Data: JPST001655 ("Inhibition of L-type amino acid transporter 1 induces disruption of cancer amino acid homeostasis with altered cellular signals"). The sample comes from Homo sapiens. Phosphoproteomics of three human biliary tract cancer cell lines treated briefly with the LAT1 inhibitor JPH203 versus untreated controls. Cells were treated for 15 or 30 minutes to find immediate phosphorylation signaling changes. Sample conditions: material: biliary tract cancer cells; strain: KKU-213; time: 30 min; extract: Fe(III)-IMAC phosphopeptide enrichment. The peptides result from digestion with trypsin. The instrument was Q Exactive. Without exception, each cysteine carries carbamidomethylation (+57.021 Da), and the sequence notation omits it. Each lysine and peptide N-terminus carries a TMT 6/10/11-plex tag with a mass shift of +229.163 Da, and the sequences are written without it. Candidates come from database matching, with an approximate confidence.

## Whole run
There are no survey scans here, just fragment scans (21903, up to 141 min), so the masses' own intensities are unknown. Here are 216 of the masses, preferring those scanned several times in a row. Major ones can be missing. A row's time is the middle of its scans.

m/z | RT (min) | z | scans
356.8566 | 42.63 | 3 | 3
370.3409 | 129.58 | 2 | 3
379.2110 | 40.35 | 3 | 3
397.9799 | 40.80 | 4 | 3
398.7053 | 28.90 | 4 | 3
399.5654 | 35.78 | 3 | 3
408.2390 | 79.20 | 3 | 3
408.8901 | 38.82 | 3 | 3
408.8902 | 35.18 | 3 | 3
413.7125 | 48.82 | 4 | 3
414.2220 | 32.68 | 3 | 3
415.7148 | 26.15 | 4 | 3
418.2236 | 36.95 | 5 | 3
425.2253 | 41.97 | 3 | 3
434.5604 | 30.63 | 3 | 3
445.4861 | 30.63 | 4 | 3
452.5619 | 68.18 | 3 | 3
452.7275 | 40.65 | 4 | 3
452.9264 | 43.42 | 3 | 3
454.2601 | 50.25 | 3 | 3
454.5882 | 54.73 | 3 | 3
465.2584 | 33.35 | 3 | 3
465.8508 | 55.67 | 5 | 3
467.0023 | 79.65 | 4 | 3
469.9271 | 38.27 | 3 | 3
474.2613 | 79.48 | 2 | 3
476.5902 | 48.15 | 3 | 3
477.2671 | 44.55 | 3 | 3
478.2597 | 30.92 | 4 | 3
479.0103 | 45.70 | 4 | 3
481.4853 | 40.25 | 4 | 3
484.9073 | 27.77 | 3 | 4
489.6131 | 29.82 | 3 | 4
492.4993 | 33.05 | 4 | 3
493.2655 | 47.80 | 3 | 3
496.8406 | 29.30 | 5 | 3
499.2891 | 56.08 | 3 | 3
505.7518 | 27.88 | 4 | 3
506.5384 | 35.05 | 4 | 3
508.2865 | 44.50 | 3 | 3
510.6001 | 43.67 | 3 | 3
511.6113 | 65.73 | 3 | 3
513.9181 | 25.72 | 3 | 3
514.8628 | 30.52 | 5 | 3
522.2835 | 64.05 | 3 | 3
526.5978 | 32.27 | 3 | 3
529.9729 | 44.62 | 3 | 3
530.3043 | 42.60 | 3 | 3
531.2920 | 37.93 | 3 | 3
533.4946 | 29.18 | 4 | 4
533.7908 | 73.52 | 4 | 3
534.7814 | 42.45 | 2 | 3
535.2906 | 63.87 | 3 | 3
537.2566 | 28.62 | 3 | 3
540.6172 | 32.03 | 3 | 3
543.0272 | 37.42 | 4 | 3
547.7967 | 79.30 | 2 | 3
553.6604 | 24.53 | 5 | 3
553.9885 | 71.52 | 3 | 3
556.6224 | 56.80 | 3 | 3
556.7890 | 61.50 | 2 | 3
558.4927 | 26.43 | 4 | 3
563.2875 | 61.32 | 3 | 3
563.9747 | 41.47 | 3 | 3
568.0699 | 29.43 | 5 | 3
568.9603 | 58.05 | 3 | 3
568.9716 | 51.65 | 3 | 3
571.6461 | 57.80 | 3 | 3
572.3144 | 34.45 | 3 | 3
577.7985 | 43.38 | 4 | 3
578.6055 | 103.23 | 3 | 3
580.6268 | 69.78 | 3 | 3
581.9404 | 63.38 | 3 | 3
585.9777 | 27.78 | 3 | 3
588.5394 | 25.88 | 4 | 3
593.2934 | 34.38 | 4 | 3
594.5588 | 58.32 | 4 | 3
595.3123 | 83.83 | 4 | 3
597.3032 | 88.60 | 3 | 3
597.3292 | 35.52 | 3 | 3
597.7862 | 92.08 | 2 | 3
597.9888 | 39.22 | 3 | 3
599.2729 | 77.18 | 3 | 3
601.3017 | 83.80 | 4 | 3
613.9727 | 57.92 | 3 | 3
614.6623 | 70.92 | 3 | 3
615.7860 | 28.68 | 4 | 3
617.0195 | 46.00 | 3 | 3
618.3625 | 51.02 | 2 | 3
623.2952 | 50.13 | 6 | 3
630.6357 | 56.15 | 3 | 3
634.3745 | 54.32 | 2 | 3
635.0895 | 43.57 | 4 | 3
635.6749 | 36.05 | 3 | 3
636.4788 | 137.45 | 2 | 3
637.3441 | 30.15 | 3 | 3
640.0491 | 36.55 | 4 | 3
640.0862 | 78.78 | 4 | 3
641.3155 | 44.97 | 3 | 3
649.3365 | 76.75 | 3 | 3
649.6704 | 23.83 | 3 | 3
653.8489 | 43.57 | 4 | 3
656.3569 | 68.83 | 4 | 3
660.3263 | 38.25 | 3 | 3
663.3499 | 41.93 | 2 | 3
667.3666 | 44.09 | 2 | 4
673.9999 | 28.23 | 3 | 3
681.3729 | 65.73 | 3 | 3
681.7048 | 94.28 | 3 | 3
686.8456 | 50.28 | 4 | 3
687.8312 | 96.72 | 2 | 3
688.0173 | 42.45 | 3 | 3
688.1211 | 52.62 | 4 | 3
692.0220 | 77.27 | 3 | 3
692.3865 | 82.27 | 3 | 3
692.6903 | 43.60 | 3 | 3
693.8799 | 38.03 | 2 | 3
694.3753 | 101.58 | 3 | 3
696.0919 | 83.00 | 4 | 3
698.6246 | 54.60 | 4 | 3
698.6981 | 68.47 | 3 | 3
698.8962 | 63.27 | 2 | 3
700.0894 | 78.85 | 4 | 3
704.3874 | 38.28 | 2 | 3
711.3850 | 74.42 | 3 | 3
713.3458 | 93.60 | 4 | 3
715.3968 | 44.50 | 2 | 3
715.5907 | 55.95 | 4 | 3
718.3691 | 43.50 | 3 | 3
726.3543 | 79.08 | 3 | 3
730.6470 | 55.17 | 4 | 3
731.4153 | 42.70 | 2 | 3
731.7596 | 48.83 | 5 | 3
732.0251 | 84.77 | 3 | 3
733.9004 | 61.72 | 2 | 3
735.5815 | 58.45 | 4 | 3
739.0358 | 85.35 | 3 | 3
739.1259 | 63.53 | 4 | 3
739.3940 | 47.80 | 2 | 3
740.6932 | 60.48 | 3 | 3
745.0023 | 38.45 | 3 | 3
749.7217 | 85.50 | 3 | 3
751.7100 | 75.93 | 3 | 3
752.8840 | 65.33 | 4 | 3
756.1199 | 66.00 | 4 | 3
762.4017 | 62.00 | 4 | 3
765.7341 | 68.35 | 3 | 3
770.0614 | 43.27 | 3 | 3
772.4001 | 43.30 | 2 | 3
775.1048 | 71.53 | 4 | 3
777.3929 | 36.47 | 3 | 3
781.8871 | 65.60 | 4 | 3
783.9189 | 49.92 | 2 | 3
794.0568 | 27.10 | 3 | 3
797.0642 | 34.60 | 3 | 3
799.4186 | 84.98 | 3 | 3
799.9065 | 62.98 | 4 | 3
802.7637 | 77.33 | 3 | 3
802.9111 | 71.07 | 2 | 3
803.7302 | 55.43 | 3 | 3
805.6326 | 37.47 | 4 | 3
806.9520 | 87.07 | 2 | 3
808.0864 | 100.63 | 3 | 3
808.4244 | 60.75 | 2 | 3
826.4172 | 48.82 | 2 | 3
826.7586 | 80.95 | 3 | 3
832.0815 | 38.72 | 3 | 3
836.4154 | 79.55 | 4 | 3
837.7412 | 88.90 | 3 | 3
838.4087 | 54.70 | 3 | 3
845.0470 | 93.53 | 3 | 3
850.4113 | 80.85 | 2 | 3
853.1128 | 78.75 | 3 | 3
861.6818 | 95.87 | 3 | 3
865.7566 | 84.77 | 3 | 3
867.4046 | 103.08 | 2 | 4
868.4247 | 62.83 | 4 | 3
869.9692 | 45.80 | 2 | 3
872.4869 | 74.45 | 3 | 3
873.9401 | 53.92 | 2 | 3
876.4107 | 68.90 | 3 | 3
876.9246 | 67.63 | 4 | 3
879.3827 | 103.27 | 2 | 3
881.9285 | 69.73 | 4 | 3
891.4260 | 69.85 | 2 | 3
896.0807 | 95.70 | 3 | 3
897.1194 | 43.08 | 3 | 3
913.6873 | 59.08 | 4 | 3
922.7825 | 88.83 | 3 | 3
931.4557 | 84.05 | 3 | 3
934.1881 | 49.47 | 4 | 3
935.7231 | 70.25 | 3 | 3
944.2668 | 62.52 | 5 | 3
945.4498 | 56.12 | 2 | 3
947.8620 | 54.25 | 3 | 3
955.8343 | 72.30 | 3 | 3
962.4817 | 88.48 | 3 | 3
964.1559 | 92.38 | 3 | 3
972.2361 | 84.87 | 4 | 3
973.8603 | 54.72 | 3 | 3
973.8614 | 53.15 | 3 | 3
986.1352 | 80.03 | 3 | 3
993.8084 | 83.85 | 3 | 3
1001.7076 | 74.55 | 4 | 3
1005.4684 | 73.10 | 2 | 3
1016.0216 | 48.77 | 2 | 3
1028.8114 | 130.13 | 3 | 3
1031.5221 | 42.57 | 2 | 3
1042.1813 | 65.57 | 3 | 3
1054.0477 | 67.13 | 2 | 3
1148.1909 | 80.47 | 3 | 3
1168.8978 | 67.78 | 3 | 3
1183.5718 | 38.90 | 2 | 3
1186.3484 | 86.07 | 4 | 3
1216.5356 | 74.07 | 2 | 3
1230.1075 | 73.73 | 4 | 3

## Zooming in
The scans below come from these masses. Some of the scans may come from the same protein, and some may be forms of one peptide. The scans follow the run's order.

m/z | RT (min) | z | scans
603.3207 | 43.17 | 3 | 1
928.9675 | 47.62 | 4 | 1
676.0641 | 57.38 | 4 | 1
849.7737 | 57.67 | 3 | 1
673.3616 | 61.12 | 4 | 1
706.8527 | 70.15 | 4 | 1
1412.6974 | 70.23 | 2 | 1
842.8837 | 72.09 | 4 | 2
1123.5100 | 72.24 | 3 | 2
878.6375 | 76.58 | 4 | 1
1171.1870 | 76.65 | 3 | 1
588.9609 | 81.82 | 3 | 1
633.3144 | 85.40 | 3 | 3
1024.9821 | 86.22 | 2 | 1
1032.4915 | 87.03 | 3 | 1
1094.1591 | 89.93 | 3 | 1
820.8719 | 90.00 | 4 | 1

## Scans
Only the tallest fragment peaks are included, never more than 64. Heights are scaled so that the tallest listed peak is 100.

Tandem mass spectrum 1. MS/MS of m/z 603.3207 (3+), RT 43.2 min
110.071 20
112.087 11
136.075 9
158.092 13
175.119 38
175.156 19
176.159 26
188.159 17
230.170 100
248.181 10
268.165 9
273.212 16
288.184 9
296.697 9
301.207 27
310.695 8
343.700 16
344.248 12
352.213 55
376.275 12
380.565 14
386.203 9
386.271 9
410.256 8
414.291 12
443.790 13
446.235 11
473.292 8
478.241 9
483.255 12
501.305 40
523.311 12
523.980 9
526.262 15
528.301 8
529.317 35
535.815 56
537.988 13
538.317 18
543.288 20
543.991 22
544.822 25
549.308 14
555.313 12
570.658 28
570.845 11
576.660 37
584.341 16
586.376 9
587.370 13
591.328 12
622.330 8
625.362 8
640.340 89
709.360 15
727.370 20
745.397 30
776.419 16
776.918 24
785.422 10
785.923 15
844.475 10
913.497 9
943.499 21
Peak annotations: 230.170 -> whole tag; 640.340 -> y6; 535.815 -> b6-H3PO4++; 501.305 -> b5++; 175.119 -> y1; 529.317 -> b3; 570.658 -> parent-H3PO4+++; 301.207 -> b1; 543.288 -> y5; 273.212 -> a1; 584.341 -> b7-H3PO4++; 709.360 -> y7-H3PO4; 526.262 -> y5-NH3; 158.092 -> y1-NH3; 443.790 -> b4++; 414.291 -> b2; 591.328 -> y9-H3PO4++; 446.235 -> y4; 112.087 -> R-NH3 immonium; 586.376 -> internal LDK; 622.330 -> y6-H2O
Proposed peptides:
1. ALDKDS(+79.97)PPPSSR (prob. 90%)

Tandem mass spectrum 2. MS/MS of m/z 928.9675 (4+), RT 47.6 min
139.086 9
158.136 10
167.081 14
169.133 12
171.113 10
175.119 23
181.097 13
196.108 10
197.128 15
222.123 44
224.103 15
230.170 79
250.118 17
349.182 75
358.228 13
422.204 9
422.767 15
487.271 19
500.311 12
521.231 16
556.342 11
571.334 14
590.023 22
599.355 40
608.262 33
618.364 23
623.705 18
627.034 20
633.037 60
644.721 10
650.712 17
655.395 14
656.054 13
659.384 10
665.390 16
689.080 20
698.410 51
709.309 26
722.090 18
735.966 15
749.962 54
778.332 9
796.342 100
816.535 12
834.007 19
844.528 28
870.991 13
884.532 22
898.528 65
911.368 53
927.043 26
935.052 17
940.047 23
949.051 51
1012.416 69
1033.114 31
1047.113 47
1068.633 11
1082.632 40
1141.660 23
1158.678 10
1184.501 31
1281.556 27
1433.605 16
Peak annotations: 796.342 -> y8; 230.170 -> whole tag; 349.182 -> y3; 1012.416 -> y10; 898.528 -> b10++; 633.037 -> b11+++; 749.962 -> b7++; 911.368 -> y9; 698.410 -> b13+++; 949.051 -> b11++; 1047.113 -> b13++; 1082.632 -> b14++; 599.355 -> b10+++; 608.262 -> y6; 1184.501 -> y12; 844.528 -> b3; 1281.556 -> y13; 709.309 -> y7; 175.119 -> y1; 1141.660 -> b6; 940.047 -> b11-H2O++; 487.271 -> b2; 834.007 -> b9++; 722.090 -> b14+++; 521.231 -> y5; 665.390 -> b12+++; 197.128 -> internal PV; 422.767 -> b3++; 571.334 -> b6++; 655.395 -> internal EKPA; 358.228 -> b1; 169.133 -> internal PV-CO; 500.311 -> b7+++; 816.535 -> a3; 556.342 -> b9+++; 171.113 -> internal VA; 778.332 -> y8-H2O
Proposed peptides:
1. QEKPAEKPAETPVATS(+79.97)PTATDSTSGDSSR (prob. 90%)
2. QEKPAEKPAETPVAT(+79.97)SPTATDSTSGDSSR (prob. 10%)
The fragments leave the site open.

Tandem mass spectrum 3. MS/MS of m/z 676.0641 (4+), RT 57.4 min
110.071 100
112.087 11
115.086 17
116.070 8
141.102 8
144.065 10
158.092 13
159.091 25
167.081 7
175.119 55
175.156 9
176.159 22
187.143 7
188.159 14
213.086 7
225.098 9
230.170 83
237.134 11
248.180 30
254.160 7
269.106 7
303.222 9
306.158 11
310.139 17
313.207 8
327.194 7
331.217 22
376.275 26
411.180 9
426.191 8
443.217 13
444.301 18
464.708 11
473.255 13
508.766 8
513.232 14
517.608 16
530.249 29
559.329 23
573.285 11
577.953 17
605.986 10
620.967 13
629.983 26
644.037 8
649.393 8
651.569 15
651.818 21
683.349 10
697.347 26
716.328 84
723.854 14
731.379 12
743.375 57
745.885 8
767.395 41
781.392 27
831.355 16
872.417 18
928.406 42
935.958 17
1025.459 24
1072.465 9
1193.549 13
Peak annotations: 110.071 -> H immonium; 716.328 -> y5; 230.170 -> whole tag; 743.375 -> b5-H3PO4; 175.119 -> y1; 928.406 -> y7; 530.249 -> y4; 159.091 -> W immonium; 1025.459 -> y8; 559.329 -> b3; 331.217 -> b1; 651.818 -> parent-H3PO4++++ isotope; 872.417 -> b6-H3PO4; 444.301 -> b2; 577.953 -> y14+++; 310.139 -> y7+++; 831.355 -> y6; 651.569 -> parent-H3PO4++++; 513.232 -> y8++; 723.854 -> y12++; 158.092 -> y1-NH3; 1193.549 -> y10; 620.967 -> y15+++; 443.217 -> y3; 112.087 -> R-NH3 immonium; 306.158 -> y2; 464.708 -> y7++; 225.098 -> internal SH; 303.222 -> a1; 426.191 -> y3-NH3; 254.160 -> internal RP; 213.086 -> internal PD; 269.106 -> internal HM
Proposed peptides:
1. TLDS(+79.97)DEERPRPAPPDWSHMR (prob. 99%)

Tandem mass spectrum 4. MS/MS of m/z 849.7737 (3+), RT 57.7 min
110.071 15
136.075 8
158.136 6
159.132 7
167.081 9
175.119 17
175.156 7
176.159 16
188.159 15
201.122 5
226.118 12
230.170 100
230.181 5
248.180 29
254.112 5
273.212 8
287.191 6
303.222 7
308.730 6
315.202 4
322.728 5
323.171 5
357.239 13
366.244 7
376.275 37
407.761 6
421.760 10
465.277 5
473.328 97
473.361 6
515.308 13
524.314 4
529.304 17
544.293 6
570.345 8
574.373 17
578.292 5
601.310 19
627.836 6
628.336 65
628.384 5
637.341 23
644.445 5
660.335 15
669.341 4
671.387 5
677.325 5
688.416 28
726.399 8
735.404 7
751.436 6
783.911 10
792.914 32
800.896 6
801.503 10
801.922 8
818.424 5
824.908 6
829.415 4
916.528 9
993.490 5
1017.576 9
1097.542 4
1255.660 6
Peak annotations: 230.170 -> whole tag; 473.328 -> y2; 376.275 -> y1; 688.416 -> y4; 574.373 -> y3; 529.304 -> b6-H3PO4++; 660.335 -> b8-H3PO4++; 357.239 -> b3-H3PO4++; 801.503 -> y5; 421.760 -> b4-H3PO4++; 1017.576 -> y7; 916.528 -> y6; 287.191 -> b1; 824.908 -> b11-H3PO4++; 578.292 -> b6++; 671.387 -> y4-NH3; 465.277 -> b5-H3PO4++; 644.445 -> b2; 322.728 -> b2++
Proposed peptides:
1. GKS(+79.97)ESQM(+15.99)DITDINTPK (prob. 95%)

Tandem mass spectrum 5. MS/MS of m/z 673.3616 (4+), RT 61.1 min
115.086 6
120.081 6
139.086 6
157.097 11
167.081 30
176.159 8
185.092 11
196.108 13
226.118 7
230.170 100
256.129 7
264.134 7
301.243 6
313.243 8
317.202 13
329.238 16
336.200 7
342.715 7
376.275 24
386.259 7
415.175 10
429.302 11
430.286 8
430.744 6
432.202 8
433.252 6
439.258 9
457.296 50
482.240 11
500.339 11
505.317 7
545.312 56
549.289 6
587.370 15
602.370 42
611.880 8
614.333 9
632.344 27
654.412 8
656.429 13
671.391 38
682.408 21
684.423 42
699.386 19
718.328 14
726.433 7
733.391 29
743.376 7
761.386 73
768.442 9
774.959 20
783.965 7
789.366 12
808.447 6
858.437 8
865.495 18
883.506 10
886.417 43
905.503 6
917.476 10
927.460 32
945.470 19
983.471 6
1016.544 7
Peak annotations: 230.170 -> whole tag; 761.386 -> b5; 545.312 -> b3; 602.370 -> y3; 684.423 -> internal PSAAK; 671.391 -> y4-H3PO4; 927.460 -> b7-H2O; 167.081 -> internal PS-H2O; 733.391 -> a5; 632.344 -> b4; 376.275 -> y1; 774.959 -> y11-H3PO4++; 945.470 -> b7; 865.495 -> y6-H3PO4; 587.370 -> internal SAAK; 317.202 -> b1; 429.302 -> internal AK; 157.097 -> internal PS-CO; 482.240 -> y6++; 185.092 -> internal PS; 500.339 -> internal AAK; 917.476 -> a7; 614.333 -> b4-H2O; 768.442 -> y5-H3PO4; 430.286 -> b2; 858.437 -> b6; 611.880 -> y7-H3PO4++; 743.376 -> b5-H2O; 256.129 -> internal PSA; 505.317 -> y2; 726.433 -> y10-H3PO4++; 336.200 -> y4-H3PO4++; 433.252 -> y6-H3PO4++
Proposed peptides:
1. SLDSEPSVPSAAKPPS(+79.97)PEK (prob. 99%)

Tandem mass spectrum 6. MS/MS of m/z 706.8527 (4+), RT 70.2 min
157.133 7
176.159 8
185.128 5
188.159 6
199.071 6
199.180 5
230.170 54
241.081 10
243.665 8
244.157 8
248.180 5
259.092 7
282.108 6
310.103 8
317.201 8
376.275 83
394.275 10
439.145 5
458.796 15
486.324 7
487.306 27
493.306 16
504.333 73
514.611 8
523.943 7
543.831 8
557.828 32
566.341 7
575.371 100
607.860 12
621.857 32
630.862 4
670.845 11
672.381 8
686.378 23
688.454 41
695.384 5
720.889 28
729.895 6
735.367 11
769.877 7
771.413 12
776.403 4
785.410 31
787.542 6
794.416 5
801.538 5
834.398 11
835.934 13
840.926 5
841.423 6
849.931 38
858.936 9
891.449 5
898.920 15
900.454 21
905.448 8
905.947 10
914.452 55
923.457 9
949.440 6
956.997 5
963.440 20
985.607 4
Peak annotations: 575.371 -> y3; 376.275 -> y1; 504.333 -> y2; 230.170 -> whole tag; 688.454 -> y4; 621.857 -> b7-H3PO4++; 557.828 -> b6-H3PO4++; 487.306 -> y2-NH3; 686.378 -> b8-H3PO4++; 963.440 -> b12-H3PO4++; 493.306 -> b5-H3PO4++; 458.796 -> b4++; 898.920 -> b11-H3PO4++; 735.367 -> b8++; 834.398 -> b10-H3PO4++; 670.845 -> b7++; 394.275 -> b3++; 241.081 -> internal EE-H2O; 317.201 -> b1; 244.157 -> y2-NH3++; 486.324 -> y2-H2O; 769.877 -> b9-H3PO4++; 259.092 -> internal EE; 157.133 -> internal LA-CO; 787.542 -> b3; 801.538 -> y5; 185.128 -> internal LA; 985.607 -> b5-H3PO4
Proposed peptides:
1. SLKES(+79.97)EQES(+79.97)EEEILAQK (prob. 99%)

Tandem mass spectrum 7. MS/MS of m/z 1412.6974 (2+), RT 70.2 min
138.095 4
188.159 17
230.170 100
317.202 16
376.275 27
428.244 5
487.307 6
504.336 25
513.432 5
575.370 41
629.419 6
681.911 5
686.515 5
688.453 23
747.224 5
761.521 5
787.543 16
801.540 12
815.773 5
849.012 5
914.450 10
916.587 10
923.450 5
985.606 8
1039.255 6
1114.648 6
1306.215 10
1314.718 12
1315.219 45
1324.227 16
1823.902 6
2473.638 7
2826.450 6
The same neutral mass as scan 6, at another charge and at about the same time. Recurring here: that scan's b1, b3, y1, y2, y3, y4 and y5.
Peak annotations: 230.170 -> whole tag; 575.370 -> y3; 376.275 -> y1; 504.336 -> y2; 688.453 -> y4; 787.543 -> b3; 317.202 -> b1; 801.540 -> y5; 916.587 -> b4; 985.606 -> b5-H3PO4; 1114.648 -> b6-H3PO4; 487.307 -> y2-NH3
Proposed peptides:
1. SLKES(+79.97)EQES(+79.97)EEEILAQK (prob. 99%)

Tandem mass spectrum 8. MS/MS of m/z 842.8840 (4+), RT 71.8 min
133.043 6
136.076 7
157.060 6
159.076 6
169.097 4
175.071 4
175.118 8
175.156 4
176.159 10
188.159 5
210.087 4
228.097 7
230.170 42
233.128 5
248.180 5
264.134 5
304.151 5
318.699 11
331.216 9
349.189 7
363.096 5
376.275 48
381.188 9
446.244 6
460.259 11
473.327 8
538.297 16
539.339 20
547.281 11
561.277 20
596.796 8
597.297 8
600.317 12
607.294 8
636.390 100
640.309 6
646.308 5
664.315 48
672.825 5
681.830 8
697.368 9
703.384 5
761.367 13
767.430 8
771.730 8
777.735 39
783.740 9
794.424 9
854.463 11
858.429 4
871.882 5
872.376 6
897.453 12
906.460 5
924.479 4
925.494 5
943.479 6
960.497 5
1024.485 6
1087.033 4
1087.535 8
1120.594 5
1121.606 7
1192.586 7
Peak annotations: 636.390 -> y3; 376.275 -> y1; 664.315 -> b4; 230.170 -> whole tag; 539.339 -> y2; 761.367 -> b5; 600.317 -> b4-CH4SO; 854.463 -> y5; 460.259 -> b2; 318.699 -> y3++; 794.424 -> b6-CH4SO; 697.368 -> b5-CH4SO; 331.216 -> b1; 767.430 -> y4; 607.294 -> b3; 1192.586 -> b10-H3PO4; 136.076 -> Y immonium; 133.043 -> C(cam) immonium; 157.060 -> internal SS-H2O; 159.076 -> internal AS; 1024.485 -> b8-H3PO4; 363.096 -> internal CSD; 925.494 -> y6; 646.308 -> b4-H2O; 169.097 -> internal PA; 175.071 -> internal SS
Proposed peptides:
1. TEM(+15.99)GPPPS(+79.97)PASTCSDASSIASSASMPYK (prob. 99%)

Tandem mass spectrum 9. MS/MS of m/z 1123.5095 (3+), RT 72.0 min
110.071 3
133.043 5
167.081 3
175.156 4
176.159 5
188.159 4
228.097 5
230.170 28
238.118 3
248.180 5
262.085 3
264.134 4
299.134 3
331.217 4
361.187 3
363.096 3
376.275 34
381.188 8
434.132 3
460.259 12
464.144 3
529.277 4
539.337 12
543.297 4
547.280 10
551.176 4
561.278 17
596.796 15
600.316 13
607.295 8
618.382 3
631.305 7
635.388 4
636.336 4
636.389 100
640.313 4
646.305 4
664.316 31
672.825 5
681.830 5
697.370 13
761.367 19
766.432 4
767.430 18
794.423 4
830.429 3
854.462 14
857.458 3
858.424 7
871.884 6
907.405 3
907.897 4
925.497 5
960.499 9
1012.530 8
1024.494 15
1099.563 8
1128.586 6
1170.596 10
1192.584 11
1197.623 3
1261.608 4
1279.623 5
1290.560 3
The same neutral mass as scan 8, in a different charge state and at about the same time. Recurring here: scan 8's b4, b5, y1, y2, y3, y4, y5 and y6.
Peak annotations: 636.389 -> y3; 376.275 -> y1; 664.316 -> b4; 230.170 -> whole tag; 761.367 -> b5; 767.430 -> y4; 1024.494 -> b8-H3PO4; 854.462 -> y5; 600.316 -> b4-CH4SO; 697.370 -> b5-CH4SO; 539.337 -> y2; 460.259 -> b2; 1192.584 -> b10-H3PO4; 1170.596 -> y9; 607.295 -> b3; 1012.530 -> y7; 1099.563 -> y8; 858.424 -> b6; 925.497 -> y6; 133.043 -> C(cam) immonium; 1279.623 -> b11-H3PO4; 543.297 -> b3-CH4SO; 794.423 -> b6-CH4SO; 646.305 -> b4-H2O; 331.217 -> b1; 1290.560 -> b10; 363.096 -> internal CSD; 262.085 -> internal TC; 830.429 -> a6; 434.132 -> internal CSDA; 464.144 -> internal TCSD; 618.382 -> y3-H2O
Proposed peptides:
1. TEM(+15.99)GPPPS(+79.97)PASTCSDASSIASSASMPYK (prob. 99%)

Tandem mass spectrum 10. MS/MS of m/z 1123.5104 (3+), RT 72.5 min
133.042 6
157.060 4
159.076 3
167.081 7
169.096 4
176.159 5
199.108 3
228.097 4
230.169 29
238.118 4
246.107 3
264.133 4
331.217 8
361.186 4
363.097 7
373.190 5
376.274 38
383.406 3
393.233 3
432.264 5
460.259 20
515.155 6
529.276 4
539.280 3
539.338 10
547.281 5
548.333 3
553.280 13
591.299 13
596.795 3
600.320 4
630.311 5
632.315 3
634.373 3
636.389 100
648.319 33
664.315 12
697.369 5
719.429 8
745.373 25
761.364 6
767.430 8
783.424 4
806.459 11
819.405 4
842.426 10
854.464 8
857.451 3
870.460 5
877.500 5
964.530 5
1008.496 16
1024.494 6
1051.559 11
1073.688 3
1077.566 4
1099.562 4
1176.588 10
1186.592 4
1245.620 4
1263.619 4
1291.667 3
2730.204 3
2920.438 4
Same neutral mass as scan 8, in a different charge state. A modification may sit on another residue here, which would move the fragments between the two sites. Recurring here: scan 8's b1, b2, y1, y2 and y3.
Peak annotations: 636.389 -> y3; 376.274 -> y1; 648.319 -> b4; 230.169 -> whole tag; 745.373 -> b5; 460.259 -> b2; 1008.496 -> b8-H3PO4; 591.299 -> b3; 806.459 -> y5-CH4SO; 1051.559 -> y8-CH4SO; 539.338 -> y2; 842.426 -> b6; 1176.588 -> b10-H3PO4; 719.429 -> y4-CH4SO; 331.217 -> b1; 363.097 -> internal CSD; 133.042 -> C(cam) immonium; 964.530 -> y7-CH4SO; 630.311 -> b4-H2O; 877.500 -> y6-CH4SO; 432.264 -> a2; 870.460 -> y5; 169.096 -> internal PA; 1263.619 -> b11-H3PO4; 1186.592 -> y9; 783.424 -> y4; 228.097 -> internal ASS-H2O; 159.076 -> internal AS; 246.107 -> internal ASS
Proposed peptides:
1. TEMGPPPS(+79.97)PASTCSDASSIASSASM(+15.99)PYK (prob. 98%)

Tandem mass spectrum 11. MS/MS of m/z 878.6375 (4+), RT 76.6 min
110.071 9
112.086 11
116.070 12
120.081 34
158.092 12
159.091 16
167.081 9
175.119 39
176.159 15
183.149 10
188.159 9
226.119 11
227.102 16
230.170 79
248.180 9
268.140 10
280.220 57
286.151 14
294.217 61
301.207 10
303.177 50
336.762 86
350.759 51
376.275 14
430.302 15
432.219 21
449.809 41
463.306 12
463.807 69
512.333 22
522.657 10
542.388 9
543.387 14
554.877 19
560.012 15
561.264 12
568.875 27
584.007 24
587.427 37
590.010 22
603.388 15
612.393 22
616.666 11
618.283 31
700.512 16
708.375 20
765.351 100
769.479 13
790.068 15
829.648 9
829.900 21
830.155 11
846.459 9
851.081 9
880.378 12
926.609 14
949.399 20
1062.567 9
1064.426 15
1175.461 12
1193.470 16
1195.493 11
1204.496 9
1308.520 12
Peak annotations: 765.351 -> y6; 230.170 -> whole tag; 463.807 -> b4++; 294.217 -> b1++; 350.759 -> b2++; 303.177 -> y2; 175.119 -> y1; 587.427 -> b1; 120.081 -> F immonium; 618.283 -> y5; 568.875 -> b6++; 512.333 -> b5++; 612.393 -> b7++; 432.219 -> y3; 949.399 -> y8-H3PO4; 700.512 -> b2; 159.091 -> W immonium; 227.102 -> internal PE; 1193.470 -> y10-H3PO4; 1064.426 -> y9-H3PO4; 603.388 -> b7-H2O++; 286.151 -> y2-NH3; 926.609 -> b4; 158.092 -> y1-NH3; 561.264 -> y4; 880.378 -> y7; 112.086 -> R-NH3 immonium; 616.666 -> b11+++; 522.657 -> b9+++
Proposed peptides:
1. KLPEPLSWRS(+79.97)DEEDEDS(+79.97)DFGEEQR (prob. 50%)
2. KLPEPLS(+79.97)WRSDEEDEDS(+79.97)DFGEEQR (prob. 50%)
The fragments leave the site open.

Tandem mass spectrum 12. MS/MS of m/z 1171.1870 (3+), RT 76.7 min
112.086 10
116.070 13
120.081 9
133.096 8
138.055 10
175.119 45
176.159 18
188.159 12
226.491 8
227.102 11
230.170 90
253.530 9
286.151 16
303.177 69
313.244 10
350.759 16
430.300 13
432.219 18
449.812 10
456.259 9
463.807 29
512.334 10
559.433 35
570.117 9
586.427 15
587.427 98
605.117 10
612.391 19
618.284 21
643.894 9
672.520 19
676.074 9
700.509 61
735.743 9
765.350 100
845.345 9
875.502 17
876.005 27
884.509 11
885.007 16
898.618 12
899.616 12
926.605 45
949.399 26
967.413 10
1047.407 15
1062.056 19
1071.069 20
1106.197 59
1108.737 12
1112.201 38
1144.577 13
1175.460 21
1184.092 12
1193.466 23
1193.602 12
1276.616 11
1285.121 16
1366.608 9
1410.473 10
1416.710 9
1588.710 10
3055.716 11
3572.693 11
Peak annotations: 765.350 -> y6; 587.427 -> b1; 230.170 -> whole tag; 303.177 -> y2; 700.509 -> b2; 175.119 -> y1; 926.605 -> b4; 559.433 -> a1; 463.807 -> b4++; 876.005 -> b11-H3PO4++ isotope; 949.399 -> y8-H3PO4; 1193.466 -> y10-H3PO4; 618.284 -> y5; 1062.056 -> b14-H3PO4++; 612.391 -> b7++; 672.520 -> a2; 432.219 -> y3; 875.502 -> b11-H3PO4++; 350.759 -> b2++; 286.151 -> y2-NH3; 1184.092 -> b16-H3PO4++; 227.102 -> internal PE; 512.334 -> b5++; 112.086 -> R-NH3 immonium; 120.081 -> F immonium
Proposed peptides:
1. KLPEPLSWRS(+79.97)DEEDEDS(+79.97)DFGEEQR (prob. 95%)
2. KLPEPLS(+79.97)WRSDEEDEDS(+79.97)DFGEEQR (prob. 5%)
The fragments leave the site open.

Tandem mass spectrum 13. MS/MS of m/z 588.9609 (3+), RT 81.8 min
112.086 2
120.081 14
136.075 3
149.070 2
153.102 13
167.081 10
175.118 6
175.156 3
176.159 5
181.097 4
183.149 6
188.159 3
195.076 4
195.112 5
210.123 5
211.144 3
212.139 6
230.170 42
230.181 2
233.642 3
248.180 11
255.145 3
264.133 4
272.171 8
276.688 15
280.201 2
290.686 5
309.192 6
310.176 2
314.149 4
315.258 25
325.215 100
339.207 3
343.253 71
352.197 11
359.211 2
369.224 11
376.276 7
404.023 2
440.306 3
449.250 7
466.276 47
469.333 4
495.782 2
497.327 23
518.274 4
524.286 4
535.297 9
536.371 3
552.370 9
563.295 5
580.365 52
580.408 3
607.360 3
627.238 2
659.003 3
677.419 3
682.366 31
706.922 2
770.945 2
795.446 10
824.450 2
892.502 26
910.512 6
Peak annotations: 343.253 -> b1; 580.365 -> b4-H3PO4; 466.276 -> y4; 230.170 -> whole tag; 682.366 -> y6-H3PO4; 892.502 -> y8-H3PO4; 315.258 -> a1; 497.327 -> b3; 120.081 -> F immonium; 369.224 -> y3; 352.197 -> y3-NH3; 795.446 -> y7-H3PO4; 535.297 -> y5-H3PO4; 272.171 -> y2; 449.250 -> y4-NH3; 183.149 -> internal PL-CO; 175.118 -> y1; 195.112 -> internal PP; 469.333 -> a3; 440.306 -> b2; 211.144 -> internal PL; 677.419 -> b5-H3PO4; 233.642 -> y4++; 255.145 -> y2-NH3; 112.086 -> R-NH3 immonium
Proposed peptides:
1. LPGT(+79.97)PPLFS(+79.97)PPPR (prob. 99%)

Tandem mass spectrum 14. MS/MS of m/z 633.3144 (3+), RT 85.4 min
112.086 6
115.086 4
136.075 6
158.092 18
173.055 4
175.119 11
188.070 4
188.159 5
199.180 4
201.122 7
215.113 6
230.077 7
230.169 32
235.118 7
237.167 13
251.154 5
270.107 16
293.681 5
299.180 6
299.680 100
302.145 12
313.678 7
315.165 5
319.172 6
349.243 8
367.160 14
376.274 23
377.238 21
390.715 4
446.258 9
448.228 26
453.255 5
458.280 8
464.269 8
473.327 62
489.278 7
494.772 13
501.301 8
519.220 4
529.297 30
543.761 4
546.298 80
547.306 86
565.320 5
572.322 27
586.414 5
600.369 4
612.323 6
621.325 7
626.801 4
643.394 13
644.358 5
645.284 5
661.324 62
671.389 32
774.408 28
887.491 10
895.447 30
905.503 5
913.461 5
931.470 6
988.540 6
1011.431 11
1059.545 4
Peak annotations: 547.306 -> b3-H3PO4; 546.298 -> y6; 661.324 -> y7; 230.169 -> whole tag; 774.408 -> y8; 377.238 -> b1; 158.092 -> y1-NH3; 270.107 -> internal PGD; 367.160 -> internal PPGD; 302.145 -> y3-NH3; 1011.431 -> b7; 175.119 -> y1; 887.491 -> y9; 446.258 -> b2-H2O; 464.269 -> b2; 349.243 -> a1; 201.122 -> internal LS; 230.077 -> internal DGG; 489.278 -> y5; 215.113 -> y2-NH3; 319.172 -> y3; 112.086 -> R-NH3 immonium; 645.284 -> b3; 913.461 -> b7-H3PO4; 644.358 -> b4-H3PO4; 315.165 -> internal GGLS; 1059.545 -> y11; 173.055 -> internal GD
Proposed peptides:
1. FST(+79.97)PPGDLLDGGLSGR (prob. 95%)

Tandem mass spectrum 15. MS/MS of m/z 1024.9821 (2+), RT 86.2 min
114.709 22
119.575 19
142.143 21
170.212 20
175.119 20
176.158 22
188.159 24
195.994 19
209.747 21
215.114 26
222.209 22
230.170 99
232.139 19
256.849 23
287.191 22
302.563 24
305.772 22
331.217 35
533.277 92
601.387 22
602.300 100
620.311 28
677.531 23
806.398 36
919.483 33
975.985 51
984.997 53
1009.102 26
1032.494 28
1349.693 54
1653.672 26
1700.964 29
Peak annotations: 602.300 -> b4-H3PO4; 230.170 -> whole tag; 533.277 -> b3; 1349.693 -> y12; 975.985 -> parent-H3PO4++; 806.398 -> y8; 331.217 -> b1; 919.483 -> y9; 1032.494 -> b7-H3PO4; 215.114 -> y2-NH3; 175.119 -> y1; 232.139 -> y2
Proposed peptides:
1. TSDS(+79.97)PWFLSGSETLGR (prob. 90%)

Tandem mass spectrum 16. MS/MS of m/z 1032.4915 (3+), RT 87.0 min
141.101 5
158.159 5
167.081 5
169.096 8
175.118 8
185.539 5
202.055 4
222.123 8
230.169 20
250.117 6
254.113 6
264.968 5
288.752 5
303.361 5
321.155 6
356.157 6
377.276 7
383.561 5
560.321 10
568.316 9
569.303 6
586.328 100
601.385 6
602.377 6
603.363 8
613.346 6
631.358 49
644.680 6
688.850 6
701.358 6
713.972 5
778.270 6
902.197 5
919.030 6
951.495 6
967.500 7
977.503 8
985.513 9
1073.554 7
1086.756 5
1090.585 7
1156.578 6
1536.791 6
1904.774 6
Peak annotations: 586.328 -> y5; 631.358 -> b5; 230.169 -> whole tag; 560.321 -> b4; 568.316 -> y5-H2O; 985.513 -> b9-H3PO4; 169.096 -> internal AP; 977.503 -> y8; 175.118 -> y1; 603.363 -> a5; 1090.585 -> y9; 1073.554 -> y9-NH3; 569.303 -> y5-NH3; 701.358 -> y6; 613.346 -> b5-H2O; 141.101 -> internal AP-CO
Proposed peptides:
1. AASTAPS(+79.97)STST(+79.97)PAASSAGLIYIDPSNLR (prob. 15%)
2. AASTAPSS(+79.97)TST(+79.97)PAASSAGLIYIDPSNLR (prob. 10%)
3. AASTAPSSTST(+79.97)PAASS(+79.97)AGLIYIDPSNLR (prob. 5%)
4. AASTAPSSTST(+79.97)PAAS(+79.97)SAGLIYIDPSNLR (prob. 5%)
The fragments leave the site open.

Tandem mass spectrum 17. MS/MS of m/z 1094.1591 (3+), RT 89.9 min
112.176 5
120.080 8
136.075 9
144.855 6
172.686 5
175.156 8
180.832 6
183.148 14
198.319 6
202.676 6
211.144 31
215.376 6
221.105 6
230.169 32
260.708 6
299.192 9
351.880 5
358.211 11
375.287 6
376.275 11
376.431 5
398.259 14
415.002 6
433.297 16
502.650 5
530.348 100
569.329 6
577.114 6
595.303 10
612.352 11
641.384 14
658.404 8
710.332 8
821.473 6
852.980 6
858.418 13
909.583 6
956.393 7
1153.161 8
Peak annotations: 530.348 -> y3; 230.169 -> whole tag; 211.144 -> internal PL; 433.297 -> y2; 398.259 -> b2-H3PO4; 183.148 -> internal PL-CO; 641.384 -> y4-NH3; 858.418 -> b6-H3PO4; 376.275 -> y1; 358.211 -> internal PLF; 612.352 -> b4-H3PO4; 595.303 -> b3; 136.075 -> Y immonium; 710.332 -> b4; 120.080 -> F immonium; 658.404 -> y4; 956.393 -> b6; 821.473 -> y5
Proposed peptides:
1. S(+79.97)VVDMDLDDTDDGDDNAPLFYQPGK (prob. 90%)

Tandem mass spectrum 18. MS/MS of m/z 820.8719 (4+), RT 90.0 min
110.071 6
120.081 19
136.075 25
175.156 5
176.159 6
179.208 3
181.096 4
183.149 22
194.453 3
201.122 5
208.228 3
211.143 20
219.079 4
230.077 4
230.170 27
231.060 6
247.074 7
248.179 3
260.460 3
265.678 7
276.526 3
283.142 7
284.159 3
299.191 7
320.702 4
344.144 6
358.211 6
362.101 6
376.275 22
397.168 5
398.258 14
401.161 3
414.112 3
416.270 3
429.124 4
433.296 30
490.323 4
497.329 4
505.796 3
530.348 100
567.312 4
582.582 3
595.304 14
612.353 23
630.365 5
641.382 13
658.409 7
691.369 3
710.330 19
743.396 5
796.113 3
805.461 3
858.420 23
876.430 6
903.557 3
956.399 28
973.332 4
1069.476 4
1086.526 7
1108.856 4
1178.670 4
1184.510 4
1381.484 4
Same neutral mass as scan 17, in a different charge state and at about the same time. Recurring here: that scan's b3, b4, b6, y1, y2, y3 and y4.
Peak annotations: 530.348 -> y3; 433.296 -> y2; 956.399 -> b6; 230.170 -> whole tag; 136.075 -> Y immonium; 858.420 -> b6-H3PO4; 612.353 -> b4-H3PO4; 376.275 -> y1; 183.149 -> internal PL-CO; 211.143 -> internal PL; 120.081 -> F immonium; 710.330 -> b4; 398.258 -> b2-H3PO4; 595.304 -> b3; 641.382 -> y4-NH3; 265.678 -> y3++; 247.074 -> internal DM; 1086.526 -> b8-H3PO4; 658.409 -> y4; 344.144 -> internal DLD; 231.060 -> internal DD; 358.211 -> internal PLF; 362.101 -> internal DMD; 743.396 -> b5-H3PO4; 397.168 -> b1; 1178.670 -> y8; 1184.510 -> b8; 1069.476 -> b7; 497.329 -> b3-H3PO4; 567.312 -> a3; 219.079 -> internal DM-CO; 230.077 -> internal DN; 416.270 -> y2-NH3
Proposed peptides:
1. S(+79.97)VVDMDLDDTDDGDDNAPLFYQPGK (prob. 99%)

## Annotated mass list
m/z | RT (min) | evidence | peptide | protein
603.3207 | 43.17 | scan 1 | ALDKDS(+79.97)PPPSSR | BCL11B
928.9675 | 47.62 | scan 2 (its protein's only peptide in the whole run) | QEKPAEKPAETPVATS(+79.97)PTATDSTSGDSSR (site uncertain) | RAD23B (rests on one peptide)
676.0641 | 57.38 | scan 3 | TLDS(+79.97)DEERPRPAPPDWSHMR | HIRIP3
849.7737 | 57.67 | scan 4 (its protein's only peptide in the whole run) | GKS(+79.97)ESQM(+15.99)DITDINTPK | MME (rests on one peptide)
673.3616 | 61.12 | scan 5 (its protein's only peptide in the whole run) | SLDSEPSVPSAAKPPS(+79.97)PEK | POGZ (rests on one peptide)
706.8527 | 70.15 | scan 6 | SLKES(+79.97)EQES(+79.97)EEEILAQK | HIRIP3
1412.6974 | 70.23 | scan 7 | SLKES(+79.97)EQES(+79.97)EEEILAQK | HIRIP3
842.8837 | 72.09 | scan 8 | TEM(+15.99)GPPPS(+79.97)PASTCSDASSIASSASMPYK | UBR5
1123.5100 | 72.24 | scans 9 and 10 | TEM(+15.99)GPPPS(+79.97)PASTCSDASSIASSASMPYK | UBR5
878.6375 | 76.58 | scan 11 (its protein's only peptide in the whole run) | KLPEPLSWRS(+79.97)DEEDEDS(+79.97)DFGEEQR (site uncertain) | GPAM (rests on one peptide)
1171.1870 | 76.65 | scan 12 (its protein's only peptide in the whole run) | KLPEPLSWRS(+79.97)DEEDEDS(+79.97)DFGEEQR (site uncertain) | GPAM (rests on one peptide)
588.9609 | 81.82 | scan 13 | LPGT(+79.97)PPLFS(+79.97)PPPR | BCL11B
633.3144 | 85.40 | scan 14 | FST(+79.97)PPGDLLDGGLSGR | BCL11B
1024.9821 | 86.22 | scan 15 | TSDS(+79.97)PWFLSGSETLGR | UBR5
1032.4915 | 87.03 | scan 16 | AASTAPS(+79.97)STST(+79.97)PAASSAGLIYIDPSNLR (only a guess) | UBR5, if the peptide is right
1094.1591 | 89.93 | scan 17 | S(+79.97)VVDMDLDDTDDGDDNAPLFYQPGK | UBR5
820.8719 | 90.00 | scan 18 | S(+79.97)VVDMDLDDTDDGDDNAPLFYQPGK | UBR5

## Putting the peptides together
- Scans 1, 13 and 14: 3 peptides of B-cell lymphoma/leukemia 11B (BCL11B, Q9C0K0). These scans cover residues 92-103, 310-322 and 752-767 of its 894 residues.
- Scans 3, 6 and 7: 2 peptides of HIRA-interacting protein 3 (HIRIP3, Q9BW71). These scans cover residues 219-235 and 527-546 of its 556 residues.
- Scans 8, 9, 10, 15, 17 and 18: 3 peptides of E3 ubiquitin-protein ligase UBR5 (UBR5, O95071). These scans cover residues 107-122, 605-632 and 2486-2510 of its 2799 residues. Scan 16 may belong here too.